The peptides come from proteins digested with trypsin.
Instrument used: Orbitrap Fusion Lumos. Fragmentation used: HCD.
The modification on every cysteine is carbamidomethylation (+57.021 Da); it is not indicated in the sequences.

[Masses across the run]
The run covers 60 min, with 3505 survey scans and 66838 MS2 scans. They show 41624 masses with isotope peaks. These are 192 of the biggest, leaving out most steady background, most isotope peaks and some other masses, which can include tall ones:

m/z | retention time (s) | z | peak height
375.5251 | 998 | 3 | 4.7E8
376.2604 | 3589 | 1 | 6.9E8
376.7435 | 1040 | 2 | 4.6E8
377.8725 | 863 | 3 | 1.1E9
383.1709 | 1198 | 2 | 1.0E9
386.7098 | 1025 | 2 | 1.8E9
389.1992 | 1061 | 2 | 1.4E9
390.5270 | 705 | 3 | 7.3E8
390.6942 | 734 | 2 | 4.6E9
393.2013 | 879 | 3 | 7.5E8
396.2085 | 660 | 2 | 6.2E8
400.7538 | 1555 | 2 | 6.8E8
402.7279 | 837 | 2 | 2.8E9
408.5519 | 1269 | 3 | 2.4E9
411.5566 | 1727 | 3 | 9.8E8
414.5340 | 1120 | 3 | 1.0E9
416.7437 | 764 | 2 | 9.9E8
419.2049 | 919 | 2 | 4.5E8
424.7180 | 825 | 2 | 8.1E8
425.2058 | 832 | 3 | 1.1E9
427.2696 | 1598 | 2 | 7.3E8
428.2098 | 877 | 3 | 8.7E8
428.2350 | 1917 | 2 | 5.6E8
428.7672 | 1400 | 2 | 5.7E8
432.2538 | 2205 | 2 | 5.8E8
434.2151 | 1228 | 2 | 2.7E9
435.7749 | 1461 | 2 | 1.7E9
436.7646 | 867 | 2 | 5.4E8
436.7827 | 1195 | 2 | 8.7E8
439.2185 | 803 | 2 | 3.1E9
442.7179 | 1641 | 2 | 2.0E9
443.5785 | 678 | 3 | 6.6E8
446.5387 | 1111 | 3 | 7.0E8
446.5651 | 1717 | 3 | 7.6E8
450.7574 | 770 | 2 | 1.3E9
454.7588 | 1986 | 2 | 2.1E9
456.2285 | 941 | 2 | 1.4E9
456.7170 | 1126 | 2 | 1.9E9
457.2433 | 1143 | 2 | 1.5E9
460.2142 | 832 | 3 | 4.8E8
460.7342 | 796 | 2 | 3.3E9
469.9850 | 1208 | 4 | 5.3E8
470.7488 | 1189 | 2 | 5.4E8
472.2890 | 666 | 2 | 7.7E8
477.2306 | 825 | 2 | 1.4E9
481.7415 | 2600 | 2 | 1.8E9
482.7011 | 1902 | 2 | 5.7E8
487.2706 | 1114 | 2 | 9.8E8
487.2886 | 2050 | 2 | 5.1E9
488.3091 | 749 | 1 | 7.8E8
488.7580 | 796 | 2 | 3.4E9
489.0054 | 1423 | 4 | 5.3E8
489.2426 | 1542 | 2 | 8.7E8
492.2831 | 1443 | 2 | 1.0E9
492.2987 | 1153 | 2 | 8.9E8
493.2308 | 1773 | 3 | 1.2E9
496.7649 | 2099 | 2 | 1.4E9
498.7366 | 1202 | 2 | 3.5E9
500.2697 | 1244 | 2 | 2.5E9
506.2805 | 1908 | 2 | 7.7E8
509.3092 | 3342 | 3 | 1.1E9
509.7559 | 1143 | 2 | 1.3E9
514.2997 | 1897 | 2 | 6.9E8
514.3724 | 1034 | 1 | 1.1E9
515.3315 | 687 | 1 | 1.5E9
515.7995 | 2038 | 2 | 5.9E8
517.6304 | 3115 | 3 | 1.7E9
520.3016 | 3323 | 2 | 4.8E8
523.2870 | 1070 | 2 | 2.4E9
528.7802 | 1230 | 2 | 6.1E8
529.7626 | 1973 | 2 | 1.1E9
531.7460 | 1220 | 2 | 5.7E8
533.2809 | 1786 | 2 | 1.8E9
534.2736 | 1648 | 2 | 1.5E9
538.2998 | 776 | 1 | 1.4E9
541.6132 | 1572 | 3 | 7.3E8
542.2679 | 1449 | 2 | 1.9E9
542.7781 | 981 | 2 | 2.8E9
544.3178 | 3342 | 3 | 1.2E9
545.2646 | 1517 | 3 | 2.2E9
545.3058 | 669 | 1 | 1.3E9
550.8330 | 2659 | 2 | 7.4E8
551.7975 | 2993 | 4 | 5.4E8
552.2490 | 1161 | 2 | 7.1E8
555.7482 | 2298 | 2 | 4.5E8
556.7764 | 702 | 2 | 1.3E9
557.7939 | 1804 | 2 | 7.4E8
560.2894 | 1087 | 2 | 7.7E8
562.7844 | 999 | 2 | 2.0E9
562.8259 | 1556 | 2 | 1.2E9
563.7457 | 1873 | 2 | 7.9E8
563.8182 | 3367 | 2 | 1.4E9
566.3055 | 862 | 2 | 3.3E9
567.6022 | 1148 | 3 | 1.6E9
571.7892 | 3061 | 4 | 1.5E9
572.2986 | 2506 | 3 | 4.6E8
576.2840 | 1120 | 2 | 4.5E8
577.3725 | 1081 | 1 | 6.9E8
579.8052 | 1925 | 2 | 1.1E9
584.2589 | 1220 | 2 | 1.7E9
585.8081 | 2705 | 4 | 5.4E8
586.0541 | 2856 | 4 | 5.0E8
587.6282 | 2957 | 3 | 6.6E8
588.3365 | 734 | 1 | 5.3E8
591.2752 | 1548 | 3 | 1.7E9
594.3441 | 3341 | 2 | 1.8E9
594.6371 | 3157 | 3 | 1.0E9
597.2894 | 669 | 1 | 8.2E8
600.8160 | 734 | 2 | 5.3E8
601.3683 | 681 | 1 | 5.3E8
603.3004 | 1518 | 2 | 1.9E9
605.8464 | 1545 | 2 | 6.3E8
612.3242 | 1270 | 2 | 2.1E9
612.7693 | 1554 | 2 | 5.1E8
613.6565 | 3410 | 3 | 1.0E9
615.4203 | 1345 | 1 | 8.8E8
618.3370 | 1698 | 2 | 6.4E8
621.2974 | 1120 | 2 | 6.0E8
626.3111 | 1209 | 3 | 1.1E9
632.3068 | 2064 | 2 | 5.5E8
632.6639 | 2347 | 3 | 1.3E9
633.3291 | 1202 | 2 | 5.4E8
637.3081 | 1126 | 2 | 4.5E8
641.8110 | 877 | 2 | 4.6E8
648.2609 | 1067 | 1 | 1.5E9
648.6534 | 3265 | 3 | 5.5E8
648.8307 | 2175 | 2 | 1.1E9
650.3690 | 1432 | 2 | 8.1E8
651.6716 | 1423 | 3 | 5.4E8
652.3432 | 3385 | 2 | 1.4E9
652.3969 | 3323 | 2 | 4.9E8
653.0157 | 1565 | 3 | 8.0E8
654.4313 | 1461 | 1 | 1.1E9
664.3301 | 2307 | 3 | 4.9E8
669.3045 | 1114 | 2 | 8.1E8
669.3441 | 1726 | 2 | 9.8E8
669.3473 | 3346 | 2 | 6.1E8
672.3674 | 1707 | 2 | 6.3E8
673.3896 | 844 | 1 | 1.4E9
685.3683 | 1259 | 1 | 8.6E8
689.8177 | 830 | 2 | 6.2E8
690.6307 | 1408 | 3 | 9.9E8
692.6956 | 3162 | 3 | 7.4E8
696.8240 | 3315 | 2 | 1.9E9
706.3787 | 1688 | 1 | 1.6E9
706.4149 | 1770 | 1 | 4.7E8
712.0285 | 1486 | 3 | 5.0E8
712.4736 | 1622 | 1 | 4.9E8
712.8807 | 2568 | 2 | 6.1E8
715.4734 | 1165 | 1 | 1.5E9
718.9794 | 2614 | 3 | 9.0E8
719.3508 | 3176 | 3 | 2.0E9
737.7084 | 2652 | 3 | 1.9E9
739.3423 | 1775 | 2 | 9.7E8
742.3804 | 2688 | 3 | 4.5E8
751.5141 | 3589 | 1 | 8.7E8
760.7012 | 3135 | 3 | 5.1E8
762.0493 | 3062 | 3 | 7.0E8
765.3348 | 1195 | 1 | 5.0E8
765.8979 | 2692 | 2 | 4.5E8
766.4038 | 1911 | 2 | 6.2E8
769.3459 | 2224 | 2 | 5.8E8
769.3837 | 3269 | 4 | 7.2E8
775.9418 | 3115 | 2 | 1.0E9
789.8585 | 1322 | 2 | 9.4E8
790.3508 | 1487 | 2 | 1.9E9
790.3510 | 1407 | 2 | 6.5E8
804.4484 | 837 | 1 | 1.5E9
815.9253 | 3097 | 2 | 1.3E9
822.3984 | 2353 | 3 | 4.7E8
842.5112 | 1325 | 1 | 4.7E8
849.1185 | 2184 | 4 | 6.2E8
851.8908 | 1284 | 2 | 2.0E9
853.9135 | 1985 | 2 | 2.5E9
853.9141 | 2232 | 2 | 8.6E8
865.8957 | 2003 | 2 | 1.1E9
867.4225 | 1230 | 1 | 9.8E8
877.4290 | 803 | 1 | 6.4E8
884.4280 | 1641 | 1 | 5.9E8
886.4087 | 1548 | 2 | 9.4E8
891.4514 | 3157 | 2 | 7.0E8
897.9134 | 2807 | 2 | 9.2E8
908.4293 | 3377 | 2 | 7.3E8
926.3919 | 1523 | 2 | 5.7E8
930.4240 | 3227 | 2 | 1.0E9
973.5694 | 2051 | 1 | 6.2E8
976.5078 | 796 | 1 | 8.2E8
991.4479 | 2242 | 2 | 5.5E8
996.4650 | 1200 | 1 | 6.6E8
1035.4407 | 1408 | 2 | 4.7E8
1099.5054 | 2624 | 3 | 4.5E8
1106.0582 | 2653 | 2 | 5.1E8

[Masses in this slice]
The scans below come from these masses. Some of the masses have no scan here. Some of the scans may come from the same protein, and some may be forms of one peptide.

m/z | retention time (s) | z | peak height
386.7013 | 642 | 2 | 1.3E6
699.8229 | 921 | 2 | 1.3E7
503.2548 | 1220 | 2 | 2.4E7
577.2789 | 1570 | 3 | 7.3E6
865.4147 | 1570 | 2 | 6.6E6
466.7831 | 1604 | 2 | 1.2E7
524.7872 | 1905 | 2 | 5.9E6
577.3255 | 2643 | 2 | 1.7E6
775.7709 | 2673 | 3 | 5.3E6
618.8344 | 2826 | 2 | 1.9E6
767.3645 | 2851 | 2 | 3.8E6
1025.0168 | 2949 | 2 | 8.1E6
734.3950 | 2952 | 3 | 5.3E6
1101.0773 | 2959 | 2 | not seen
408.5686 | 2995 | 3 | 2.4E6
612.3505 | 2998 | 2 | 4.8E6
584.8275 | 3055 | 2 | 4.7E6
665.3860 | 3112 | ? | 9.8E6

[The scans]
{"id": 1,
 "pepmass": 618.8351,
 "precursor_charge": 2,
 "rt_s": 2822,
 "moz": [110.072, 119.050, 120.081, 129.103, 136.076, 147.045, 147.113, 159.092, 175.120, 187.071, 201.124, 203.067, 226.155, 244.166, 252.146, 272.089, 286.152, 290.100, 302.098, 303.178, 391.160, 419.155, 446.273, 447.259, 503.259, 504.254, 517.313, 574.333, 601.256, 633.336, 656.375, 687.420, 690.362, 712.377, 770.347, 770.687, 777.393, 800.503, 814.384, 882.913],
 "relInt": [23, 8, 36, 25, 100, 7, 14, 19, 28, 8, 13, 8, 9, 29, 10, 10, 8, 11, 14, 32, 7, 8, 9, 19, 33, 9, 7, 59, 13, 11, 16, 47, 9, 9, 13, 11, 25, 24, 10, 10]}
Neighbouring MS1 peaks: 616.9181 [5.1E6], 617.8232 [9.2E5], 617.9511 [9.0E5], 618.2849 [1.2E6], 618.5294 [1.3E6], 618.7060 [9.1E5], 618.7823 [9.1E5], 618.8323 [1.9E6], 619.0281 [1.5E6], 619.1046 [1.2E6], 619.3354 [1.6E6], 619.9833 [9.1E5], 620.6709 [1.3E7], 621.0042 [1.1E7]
What each peak is: {"175.120": "y1", "446.273": "y4", "517.313": "y5", "574.333": "y6", "687.420": "y7", "800.503": "y8", "203.067": "b2", "290.100": "b3", "272.089": "b3-H2O", "419.155": "b4-H2O", "120.081": "immonium F"}
Best hit: SDSFLLGAGLTR
Reliability: 0.99

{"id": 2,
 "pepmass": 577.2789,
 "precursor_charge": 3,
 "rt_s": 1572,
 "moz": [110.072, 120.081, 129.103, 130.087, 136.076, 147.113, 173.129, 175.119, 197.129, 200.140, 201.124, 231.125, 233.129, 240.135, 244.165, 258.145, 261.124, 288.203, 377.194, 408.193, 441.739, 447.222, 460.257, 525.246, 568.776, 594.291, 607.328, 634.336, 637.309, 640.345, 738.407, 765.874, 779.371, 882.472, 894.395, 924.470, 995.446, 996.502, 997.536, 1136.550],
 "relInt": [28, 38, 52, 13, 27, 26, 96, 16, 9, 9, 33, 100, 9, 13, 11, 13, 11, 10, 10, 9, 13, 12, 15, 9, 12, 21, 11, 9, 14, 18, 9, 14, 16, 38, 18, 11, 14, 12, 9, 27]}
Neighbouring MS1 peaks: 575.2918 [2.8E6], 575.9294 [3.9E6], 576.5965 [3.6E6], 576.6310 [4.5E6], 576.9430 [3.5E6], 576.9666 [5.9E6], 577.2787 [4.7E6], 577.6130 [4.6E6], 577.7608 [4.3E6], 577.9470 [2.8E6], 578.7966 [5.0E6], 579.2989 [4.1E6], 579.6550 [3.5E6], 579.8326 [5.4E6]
What each peak is: {"147.113": "y1", "447.222": "y4", "594.291": "y5", "779.371": "y7", "894.395": "y8", "995.446": "y9", "200.140": "b2", "460.257": "b4", "607.328": "b5", "1136.550": "b10", "568.776": "b10(2+)", "129.103": "y1-H2O", "130.087": "y1-NH3", "201.124": "y2-NH3", "408.193": "internal PYF", "120.081": "immonium F", "136.076": "immonium Y"}
Best hit: KAPYFQTN[+0.9840]GQFDNAK
Reliability: 0.99

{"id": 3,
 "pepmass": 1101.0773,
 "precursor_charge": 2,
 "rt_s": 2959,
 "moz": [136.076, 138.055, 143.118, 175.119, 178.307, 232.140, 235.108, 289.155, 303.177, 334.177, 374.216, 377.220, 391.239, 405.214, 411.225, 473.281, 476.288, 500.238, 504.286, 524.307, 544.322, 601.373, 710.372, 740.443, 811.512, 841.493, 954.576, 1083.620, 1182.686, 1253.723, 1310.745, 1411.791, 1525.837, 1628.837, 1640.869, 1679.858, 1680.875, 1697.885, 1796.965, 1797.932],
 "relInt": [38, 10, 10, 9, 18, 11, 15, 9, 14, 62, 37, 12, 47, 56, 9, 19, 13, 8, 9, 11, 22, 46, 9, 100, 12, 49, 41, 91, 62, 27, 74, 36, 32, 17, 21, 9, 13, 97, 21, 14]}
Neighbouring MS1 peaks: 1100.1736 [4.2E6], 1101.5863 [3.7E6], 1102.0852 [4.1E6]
What each peak is: {"175.119": "y1", "232.140": "y2", "303.177": "y3", "374.216": "y4", "473.281": "y5", "544.322": "y6", "740.443": "y8", "841.493": "y9", "954.576": "y10", "1083.620": "y11", "1182.686": "y12", "1253.723": "y13", "1310.745": "y14", "1411.791": "y15", "1525.837": "y16", "1640.869": "y17", "1697.885": "y18", "1796.965": "y19", "334.177": "b3", "405.214": "b4", "504.286": "b5", "143.118": "a2", "377.220": "a4", "476.288": "a5", "235.108": "internal YA", "136.076": "immonium Y"}
Best hit: GIYAVGDNTGAVELTPVAVAAGR
Reliability: 0.90

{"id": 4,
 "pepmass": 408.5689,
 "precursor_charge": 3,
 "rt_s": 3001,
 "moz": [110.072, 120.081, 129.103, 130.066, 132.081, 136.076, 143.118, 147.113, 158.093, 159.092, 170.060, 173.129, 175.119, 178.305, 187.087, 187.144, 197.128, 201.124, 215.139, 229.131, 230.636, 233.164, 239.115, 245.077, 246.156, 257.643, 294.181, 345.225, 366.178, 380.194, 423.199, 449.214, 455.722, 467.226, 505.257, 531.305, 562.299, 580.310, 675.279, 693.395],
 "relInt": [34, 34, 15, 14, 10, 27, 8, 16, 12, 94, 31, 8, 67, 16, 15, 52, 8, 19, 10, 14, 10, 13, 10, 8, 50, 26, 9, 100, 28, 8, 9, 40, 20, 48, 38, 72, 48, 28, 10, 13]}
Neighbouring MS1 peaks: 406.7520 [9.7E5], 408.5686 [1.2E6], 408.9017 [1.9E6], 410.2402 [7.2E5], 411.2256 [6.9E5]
What each peak is: {"175.119": "y1", "246.156": "y2", "345.225": "y3", "531.305": "y4", "366.178": "b3", "467.226": "b4", "580.310": "b5", "693.395": "b6", "158.093": "y1-NH3", "229.131": "y2-NH3", "257.643": "y4-NH3(2+)", "449.214": "b4-H2O", "562.299": "b5-H2O", "201.124": "a2", "187.144": "internal TL-CO", "197.128": "internal TL-H2O", "215.139": "internal TL", "239.115": "internal HT", "110.072": "immonium H", "159.092": "immonium W"}
Best hit: DIHTLLWVAR
Reliability: 0.99

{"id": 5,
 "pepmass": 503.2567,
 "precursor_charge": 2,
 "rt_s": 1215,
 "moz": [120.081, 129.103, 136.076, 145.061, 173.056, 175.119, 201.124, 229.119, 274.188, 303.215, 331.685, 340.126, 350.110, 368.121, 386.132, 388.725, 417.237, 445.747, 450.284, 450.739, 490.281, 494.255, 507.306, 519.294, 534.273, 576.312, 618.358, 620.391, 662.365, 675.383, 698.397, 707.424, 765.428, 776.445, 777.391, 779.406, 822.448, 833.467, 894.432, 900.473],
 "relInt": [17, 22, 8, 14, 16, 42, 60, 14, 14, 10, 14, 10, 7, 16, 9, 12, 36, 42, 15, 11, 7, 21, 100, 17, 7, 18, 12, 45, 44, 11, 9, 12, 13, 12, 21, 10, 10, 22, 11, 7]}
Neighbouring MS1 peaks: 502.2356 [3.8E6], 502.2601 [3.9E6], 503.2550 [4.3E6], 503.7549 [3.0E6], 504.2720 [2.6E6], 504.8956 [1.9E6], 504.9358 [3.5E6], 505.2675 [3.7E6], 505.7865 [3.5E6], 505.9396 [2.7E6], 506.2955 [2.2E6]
What each peak is: {"450.284": "y3", "662.365": "y5", "331.685": "y5(2+)", "777.391": "y6", "229.119": "b2", "129.103": "y1-H2O", "201.124": "a2", "494.255": "prec-H2O(2+)", "120.081": "immonium F"}
Best hit: DIDPDRFK
Reliability: 0.98

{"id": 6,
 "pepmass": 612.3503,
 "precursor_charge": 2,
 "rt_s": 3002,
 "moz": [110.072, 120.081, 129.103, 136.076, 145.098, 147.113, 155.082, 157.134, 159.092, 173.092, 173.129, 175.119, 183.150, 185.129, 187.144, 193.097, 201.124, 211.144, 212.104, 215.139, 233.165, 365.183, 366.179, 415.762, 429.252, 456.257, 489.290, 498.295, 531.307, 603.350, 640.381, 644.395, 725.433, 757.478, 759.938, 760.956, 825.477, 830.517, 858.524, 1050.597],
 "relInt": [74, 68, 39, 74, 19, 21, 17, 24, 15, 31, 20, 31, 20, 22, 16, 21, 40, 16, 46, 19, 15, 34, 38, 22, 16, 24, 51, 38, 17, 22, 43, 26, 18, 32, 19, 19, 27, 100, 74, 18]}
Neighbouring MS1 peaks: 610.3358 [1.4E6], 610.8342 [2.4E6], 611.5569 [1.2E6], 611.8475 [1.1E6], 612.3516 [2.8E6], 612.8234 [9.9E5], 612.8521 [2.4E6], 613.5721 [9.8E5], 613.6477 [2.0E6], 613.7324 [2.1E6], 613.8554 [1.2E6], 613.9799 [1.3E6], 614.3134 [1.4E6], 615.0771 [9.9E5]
The same neutral mass as scan 4, in a different charge state and at about the same time. Shared peaks include that scan's b3, y1 and y4.
What each peak is: {"175.119": "y1", "531.307": "y4", "644.395": "y5", "757.478": "y6", "858.524": "y7", "498.295": "y8(2+)", "366.179": "b3", "489.290": "y8-H2O(2+)", "201.124": "a2", "603.350": "prec-H2O(2+)", "110.072": "immonium H", "159.092": "immonium W"}
Best hit: DIHTLLWVAR
Reliability: 0.99

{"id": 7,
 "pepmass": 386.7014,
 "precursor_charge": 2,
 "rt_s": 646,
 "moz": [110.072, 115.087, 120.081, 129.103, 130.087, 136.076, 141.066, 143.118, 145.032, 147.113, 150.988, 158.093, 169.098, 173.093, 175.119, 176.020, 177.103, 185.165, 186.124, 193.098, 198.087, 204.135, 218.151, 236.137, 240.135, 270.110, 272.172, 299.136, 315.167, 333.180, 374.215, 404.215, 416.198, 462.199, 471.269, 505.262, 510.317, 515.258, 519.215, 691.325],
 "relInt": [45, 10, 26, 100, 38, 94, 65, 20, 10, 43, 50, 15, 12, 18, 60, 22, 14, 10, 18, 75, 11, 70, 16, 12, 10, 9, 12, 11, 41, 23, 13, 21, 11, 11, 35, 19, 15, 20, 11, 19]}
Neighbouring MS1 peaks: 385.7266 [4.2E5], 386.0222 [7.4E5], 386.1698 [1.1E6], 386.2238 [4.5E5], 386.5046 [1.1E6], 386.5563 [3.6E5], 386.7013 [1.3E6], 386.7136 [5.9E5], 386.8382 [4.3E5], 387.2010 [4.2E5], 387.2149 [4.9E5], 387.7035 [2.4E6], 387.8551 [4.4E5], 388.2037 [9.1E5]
What each peak is: {"175.119": "y1", "374.215": "y3", "471.269": "y4", "236.137": "y4(2+)", "158.093": "y1-NH3", "173.093": "a2"}
Best hit: EATPAQR
Reliability: 0.90

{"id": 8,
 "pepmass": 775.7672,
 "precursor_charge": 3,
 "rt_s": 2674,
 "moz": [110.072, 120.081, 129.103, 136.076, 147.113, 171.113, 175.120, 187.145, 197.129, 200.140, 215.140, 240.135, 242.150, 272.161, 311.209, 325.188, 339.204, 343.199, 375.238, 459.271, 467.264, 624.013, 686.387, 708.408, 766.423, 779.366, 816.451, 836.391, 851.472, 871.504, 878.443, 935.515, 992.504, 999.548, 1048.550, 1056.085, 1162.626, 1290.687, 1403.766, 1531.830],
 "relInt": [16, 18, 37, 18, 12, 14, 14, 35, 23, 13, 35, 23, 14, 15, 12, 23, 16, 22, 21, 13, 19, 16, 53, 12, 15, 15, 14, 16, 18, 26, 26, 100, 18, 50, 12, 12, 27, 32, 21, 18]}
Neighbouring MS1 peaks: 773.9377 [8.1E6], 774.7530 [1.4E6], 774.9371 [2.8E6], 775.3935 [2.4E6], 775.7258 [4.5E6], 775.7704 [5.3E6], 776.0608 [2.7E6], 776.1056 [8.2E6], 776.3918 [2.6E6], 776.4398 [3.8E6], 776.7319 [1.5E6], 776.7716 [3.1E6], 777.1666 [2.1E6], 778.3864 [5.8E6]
What each peak is: {"175.120": "y1", "375.238": "y3", "686.387": "y6", "871.504": "y8", "1162.626": "y10", "1290.687": "y11", "1403.766": "y12", "1531.830": "y13", "766.423": "y13(2+)", "851.472": "y15(2+)", "935.515": "y17(2+)", "1056.085": "y20(2+)", "215.140": "b2", "197.129": "b2-H2O", "187.145": "a2", "171.113": "internal IG", "240.135": "internal APA", "242.150": "internal QI", "272.161": "internal TIG", "339.204": "internal IGAP", "343.199": "internal TIGA", "467.264": "internal PAAVQ", "136.076": "immonium Y"}
Best hit: LTIGAPAAVQIQYQGKPVDLSR
Reliability: 0.99

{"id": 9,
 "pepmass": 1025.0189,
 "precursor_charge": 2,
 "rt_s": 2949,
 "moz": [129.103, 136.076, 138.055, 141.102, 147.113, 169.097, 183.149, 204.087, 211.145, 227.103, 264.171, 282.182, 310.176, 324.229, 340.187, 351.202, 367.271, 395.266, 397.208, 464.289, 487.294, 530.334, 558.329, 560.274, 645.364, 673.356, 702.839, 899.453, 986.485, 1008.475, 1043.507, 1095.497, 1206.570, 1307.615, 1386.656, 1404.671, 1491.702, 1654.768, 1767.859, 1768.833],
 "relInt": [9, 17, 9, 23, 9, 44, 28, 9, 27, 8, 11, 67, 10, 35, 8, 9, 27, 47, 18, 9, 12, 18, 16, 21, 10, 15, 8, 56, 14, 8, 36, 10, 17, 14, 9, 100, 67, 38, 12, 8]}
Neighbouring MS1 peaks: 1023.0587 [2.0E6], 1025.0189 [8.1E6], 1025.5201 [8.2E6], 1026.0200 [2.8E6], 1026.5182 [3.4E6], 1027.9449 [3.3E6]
What each peak is: {"147.113": "y1", "310.176": "y2", "397.208": "y3", "560.274": "y4", "673.356": "y5", "899.453": "y7", "986.485": "y8", "1043.507": "y9", "1206.570": "y10", "1307.615": "y11", "1404.671": "y12", "702.839": "y12(2+)", "1491.702": "y13", "1654.768": "y14", "1767.859": "y15", "169.097": "b2", "282.182": "b3", "395.266": "b4", "558.329": "b5", "645.364": "b6", "129.103": "y1-H2O", "1386.656": "y12-H2O", "264.171": "b3-H2O", "141.102": "a2", "367.271": "a4", "530.334": "a5", "183.149": "internal PI-CO", "211.145": "internal PI", "227.103": "internal PE", "324.229": "internal PIL", "340.187": "internal PEL", "487.294": "internal PILY", "136.076": "immonium Y"}
Best hit: APILYSPTYGSPELYSYK
Reliability: 0.99

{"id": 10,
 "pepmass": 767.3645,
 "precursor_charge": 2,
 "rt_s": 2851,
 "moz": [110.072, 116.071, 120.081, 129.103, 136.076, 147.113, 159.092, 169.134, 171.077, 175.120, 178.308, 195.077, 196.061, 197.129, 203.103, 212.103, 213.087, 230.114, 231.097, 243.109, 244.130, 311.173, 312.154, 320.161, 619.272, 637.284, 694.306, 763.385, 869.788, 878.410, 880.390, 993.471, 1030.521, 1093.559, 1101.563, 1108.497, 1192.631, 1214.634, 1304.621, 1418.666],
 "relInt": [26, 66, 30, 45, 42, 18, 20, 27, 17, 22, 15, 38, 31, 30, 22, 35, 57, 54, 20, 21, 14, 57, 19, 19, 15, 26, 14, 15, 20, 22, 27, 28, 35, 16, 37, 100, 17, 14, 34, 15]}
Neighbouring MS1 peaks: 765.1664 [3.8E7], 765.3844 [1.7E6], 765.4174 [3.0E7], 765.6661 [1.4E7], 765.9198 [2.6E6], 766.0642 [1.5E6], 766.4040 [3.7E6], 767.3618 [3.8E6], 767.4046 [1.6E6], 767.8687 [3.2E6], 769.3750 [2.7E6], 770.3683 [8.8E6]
What each peak is: {"116.071": "y1", "230.114": "y2", "231.097": "b2", "637.284": "b5", "694.306": "b6", "880.390": "b7", "993.471": "b8", "1108.497": "b9", "1304.621": "b11", "1418.666": "b12", "212.103": "y2-H2O", "311.173": "y3-H2O", "312.154": "y3-NH3", "213.087": "b2-H2O", "619.272": "b5-H2O", "203.103": "a2", "169.134": "internal PV-CO", "197.129": "internal PV", "244.130": "internal DK", "136.076": "immonium Y", "159.092": "immonium W"}
Best hit: TEDKYGWLDPVNP
Reliability: 0.99

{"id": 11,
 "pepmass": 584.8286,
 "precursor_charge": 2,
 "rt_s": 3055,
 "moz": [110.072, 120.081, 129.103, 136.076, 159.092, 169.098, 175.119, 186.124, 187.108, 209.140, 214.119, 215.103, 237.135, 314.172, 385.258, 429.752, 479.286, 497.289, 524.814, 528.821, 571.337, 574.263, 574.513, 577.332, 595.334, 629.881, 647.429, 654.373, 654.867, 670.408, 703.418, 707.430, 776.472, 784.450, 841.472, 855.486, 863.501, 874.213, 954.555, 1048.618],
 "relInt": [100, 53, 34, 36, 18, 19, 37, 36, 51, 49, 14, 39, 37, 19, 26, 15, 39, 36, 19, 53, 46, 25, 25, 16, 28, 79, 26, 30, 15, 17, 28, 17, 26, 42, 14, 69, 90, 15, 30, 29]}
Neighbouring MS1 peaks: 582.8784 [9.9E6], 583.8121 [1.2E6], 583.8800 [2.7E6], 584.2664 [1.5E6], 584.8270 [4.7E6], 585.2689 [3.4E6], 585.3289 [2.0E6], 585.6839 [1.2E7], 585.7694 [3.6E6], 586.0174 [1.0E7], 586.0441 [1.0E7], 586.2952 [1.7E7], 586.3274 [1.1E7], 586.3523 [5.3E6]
What each peak is: {"175.119": "y1", "385.258": "y3", "571.337": "y4", "670.408": "y5", "784.450": "y6", "855.486": "y7", "954.555": "y8", "215.103": "b2", "314.172": "b3", "187.108": "a2", "159.092": "immonium W"}
Best hit: DVVANVWPLR
Reliability: 0.99

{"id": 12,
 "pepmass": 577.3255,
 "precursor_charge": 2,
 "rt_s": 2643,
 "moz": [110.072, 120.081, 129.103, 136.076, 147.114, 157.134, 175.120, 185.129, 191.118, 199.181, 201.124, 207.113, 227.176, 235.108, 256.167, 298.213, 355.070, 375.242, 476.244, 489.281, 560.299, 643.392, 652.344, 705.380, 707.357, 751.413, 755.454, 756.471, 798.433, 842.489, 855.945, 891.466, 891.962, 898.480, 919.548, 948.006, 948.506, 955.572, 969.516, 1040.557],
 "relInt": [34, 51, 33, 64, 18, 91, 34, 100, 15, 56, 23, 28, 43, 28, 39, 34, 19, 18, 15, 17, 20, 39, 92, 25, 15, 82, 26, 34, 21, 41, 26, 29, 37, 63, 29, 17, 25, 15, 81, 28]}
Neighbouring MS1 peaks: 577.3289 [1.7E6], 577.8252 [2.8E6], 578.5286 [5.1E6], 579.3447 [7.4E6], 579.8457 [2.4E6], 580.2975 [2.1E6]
What each peak is: {"175.120": "y1", "489.281": "y4", "652.344": "y5", "751.413": "y6", "898.480": "y7", "969.516": "y8", "1040.557": "y9", "185.129": "b2", "256.167": "b3", "157.134": "a2", "201.124": "internal LS", "120.081": "immonium F", "136.076": "immonium Y"}
Best hit: LAAFVYNLSR
Reliability: 0.99

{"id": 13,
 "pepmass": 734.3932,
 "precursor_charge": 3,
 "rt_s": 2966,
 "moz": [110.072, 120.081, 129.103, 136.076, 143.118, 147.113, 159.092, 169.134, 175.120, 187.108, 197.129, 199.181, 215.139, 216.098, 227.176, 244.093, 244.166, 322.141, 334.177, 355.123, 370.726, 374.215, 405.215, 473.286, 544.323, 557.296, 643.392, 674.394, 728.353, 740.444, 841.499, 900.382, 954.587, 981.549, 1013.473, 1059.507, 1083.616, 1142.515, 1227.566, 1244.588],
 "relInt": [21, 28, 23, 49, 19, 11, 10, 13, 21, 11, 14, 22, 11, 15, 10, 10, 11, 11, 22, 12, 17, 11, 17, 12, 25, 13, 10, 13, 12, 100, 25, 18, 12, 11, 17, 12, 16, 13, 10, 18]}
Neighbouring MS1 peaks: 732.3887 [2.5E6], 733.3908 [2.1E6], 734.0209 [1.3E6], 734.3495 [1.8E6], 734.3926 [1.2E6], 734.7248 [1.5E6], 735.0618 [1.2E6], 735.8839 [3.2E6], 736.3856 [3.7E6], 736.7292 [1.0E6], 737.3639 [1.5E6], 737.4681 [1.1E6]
The same neutral mass as scan 3, in a different charge state and at about the same time. Recurring here: that scan's b4, y1, y4, y5, y6, y8, y9 and y11.
What each peak is: {"175.120": "y1", "374.215": "y4", "473.286": "y5", "544.323": "y6", "643.392": "y7", "740.444": "y8", "370.726": "y8(2+)", "841.499": "y9", "1083.616": "y11", "334.177": "b3", "405.215": "b4", "143.118": "a2", "169.134": "internal PV-CO", "197.129": "internal PV", "215.139": "internal LT", "216.098": "internal NT", "136.076": "immonium Y"}
Best hit: GIYAVGDNTGAVELTPVAVAAGR
Reliability: 0.99

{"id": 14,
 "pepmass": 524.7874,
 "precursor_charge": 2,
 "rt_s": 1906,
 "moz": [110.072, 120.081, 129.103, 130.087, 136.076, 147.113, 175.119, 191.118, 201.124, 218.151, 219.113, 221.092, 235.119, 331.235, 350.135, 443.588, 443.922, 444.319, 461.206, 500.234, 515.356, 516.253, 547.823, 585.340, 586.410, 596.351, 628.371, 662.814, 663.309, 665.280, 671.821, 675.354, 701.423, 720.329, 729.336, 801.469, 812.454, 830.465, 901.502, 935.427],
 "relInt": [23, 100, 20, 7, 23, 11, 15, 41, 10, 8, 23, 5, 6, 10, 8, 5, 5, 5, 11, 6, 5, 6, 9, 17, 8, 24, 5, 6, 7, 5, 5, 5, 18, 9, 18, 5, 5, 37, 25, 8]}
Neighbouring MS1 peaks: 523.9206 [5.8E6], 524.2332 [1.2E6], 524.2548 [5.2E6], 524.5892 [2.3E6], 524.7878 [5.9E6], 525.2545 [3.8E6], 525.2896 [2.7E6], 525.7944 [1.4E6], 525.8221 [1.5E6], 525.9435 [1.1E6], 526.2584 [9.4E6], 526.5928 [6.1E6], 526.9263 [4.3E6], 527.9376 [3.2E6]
What each peak is: {"147.113": "y1", "218.151": "y2", "331.235": "y3", "444.319": "y4", "515.356": "y5", "701.423": "y7", "830.465": "y8", "901.502": "y9", "219.113": "b2", "129.103": "y1-H2O", "130.087": "y1-NH3", "201.124": "y2-NH3", "812.454": "y8-H2O", "191.118": "a2", "120.081": "immonium F"}
Best hit: FAEDAALLAK
Reliability: 0.99

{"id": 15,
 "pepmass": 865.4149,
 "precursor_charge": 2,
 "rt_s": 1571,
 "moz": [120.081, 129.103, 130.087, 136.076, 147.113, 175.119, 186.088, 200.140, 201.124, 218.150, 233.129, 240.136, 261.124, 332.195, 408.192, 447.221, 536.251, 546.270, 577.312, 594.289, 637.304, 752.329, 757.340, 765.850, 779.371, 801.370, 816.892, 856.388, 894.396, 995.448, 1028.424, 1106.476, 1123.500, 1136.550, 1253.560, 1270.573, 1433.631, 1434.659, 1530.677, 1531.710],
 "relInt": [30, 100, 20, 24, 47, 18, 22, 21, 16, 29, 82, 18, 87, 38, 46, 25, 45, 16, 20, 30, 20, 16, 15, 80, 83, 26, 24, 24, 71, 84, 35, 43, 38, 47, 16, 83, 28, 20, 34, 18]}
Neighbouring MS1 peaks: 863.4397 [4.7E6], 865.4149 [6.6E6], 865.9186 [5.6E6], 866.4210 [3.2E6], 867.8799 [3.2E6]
Same neutral mass as scan 2, at another charge and at about the same time. Shared peaks include that scan's b2, b10, y1, y4, y5, y7, y8 and y9.
What each peak is: {"147.113": "y1", "218.150": "y2", "332.195": "y3", "447.221": "y4", "594.289": "y5", "779.371": "y7", "894.396": "y8", "995.448": "y9", "1123.500": "y10", "1270.573": "y11", "1433.631": "y12", "1530.677": "y13", "765.850": "y13(2+)", "801.370": "y14(2+)", "200.140": "b2", "1136.550": "b10", "129.103": "y1-H2O", "130.087": "y1-NH3", "201.124": "y2-NH3", "1106.476": "y10-NH3", "1253.560": "y11-NH3", "757.340": "y13-NH3(2+)", "186.088": "internal GQ", "233.129": "internal PY-CO", "261.124": "internal PY", "408.192": "internal PYF", "536.251": "internal PYFQ", "637.304": "internal PYFQT", "752.329": "internal PYFQTN[+0.9840]", "120.081": "immonium F", "136.076": "immonium Y"}
Best hit: KAPYFQTN[+0.9840]GQFDNAK
Reliability: 0.99

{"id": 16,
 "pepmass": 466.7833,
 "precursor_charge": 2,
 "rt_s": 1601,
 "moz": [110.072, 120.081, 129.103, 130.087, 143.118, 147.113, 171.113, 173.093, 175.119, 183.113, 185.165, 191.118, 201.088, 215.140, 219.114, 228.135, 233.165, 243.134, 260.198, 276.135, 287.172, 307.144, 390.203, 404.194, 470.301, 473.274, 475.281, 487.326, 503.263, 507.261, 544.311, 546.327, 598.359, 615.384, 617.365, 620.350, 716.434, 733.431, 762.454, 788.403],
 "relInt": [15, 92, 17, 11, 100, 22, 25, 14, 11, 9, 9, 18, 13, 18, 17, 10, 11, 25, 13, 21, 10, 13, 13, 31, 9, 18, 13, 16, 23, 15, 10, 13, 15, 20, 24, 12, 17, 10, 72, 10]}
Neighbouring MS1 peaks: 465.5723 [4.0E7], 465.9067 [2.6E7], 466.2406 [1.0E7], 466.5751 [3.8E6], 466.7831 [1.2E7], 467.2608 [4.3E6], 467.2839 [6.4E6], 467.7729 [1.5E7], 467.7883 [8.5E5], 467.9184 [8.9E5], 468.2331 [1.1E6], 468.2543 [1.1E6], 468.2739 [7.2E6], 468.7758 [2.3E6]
What each peak is: {"147.113": "y1", "260.198": "y2", "487.326": "y4", "615.384": "y5", "762.454": "y6", "171.113": "b2", "129.103": "y1-H2O", "130.087": "y1-NH3", "470.301": "y4-NH3", "598.359": "y5-NH3", "143.118": "a2", "228.135": "internal QV", "276.135": "internal FQ", "404.194": "internal FQQ", "503.263": "internal VFQQ", "120.081": "immonium F"}
Best hit: AVFQQVIK
Reliability: 0.99

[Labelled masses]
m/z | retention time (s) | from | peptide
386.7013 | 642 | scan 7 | EATPAQR
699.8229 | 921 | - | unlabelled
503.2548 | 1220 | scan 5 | DIDPDRFK
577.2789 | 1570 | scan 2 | KAPYFQTN[+0.9840]GQFDNAK
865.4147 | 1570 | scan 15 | KAPYFQTN[+0.9840]GQFDNAK
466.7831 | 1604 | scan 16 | AVFQQVIK
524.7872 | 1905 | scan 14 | FAEDAALLAK
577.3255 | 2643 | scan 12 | LAAFVYNLSR
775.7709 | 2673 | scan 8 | LTIGAPAAVQIQYQGKPVDLSR
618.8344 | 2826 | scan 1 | SDSFLLGAGLTR
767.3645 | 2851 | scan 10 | TEDKYGWLDPVNP
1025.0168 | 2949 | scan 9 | APILYSPTYGSPELYSYK
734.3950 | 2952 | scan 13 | GIYAVGDNTGAVELTPVAVAAGR
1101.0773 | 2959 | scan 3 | GIYAVGDNTGAVELTPVAVAAGR
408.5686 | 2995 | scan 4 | DIHTLLWVAR
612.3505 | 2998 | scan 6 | DIHTLLWVAR
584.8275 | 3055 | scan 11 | DVVANVWPLR
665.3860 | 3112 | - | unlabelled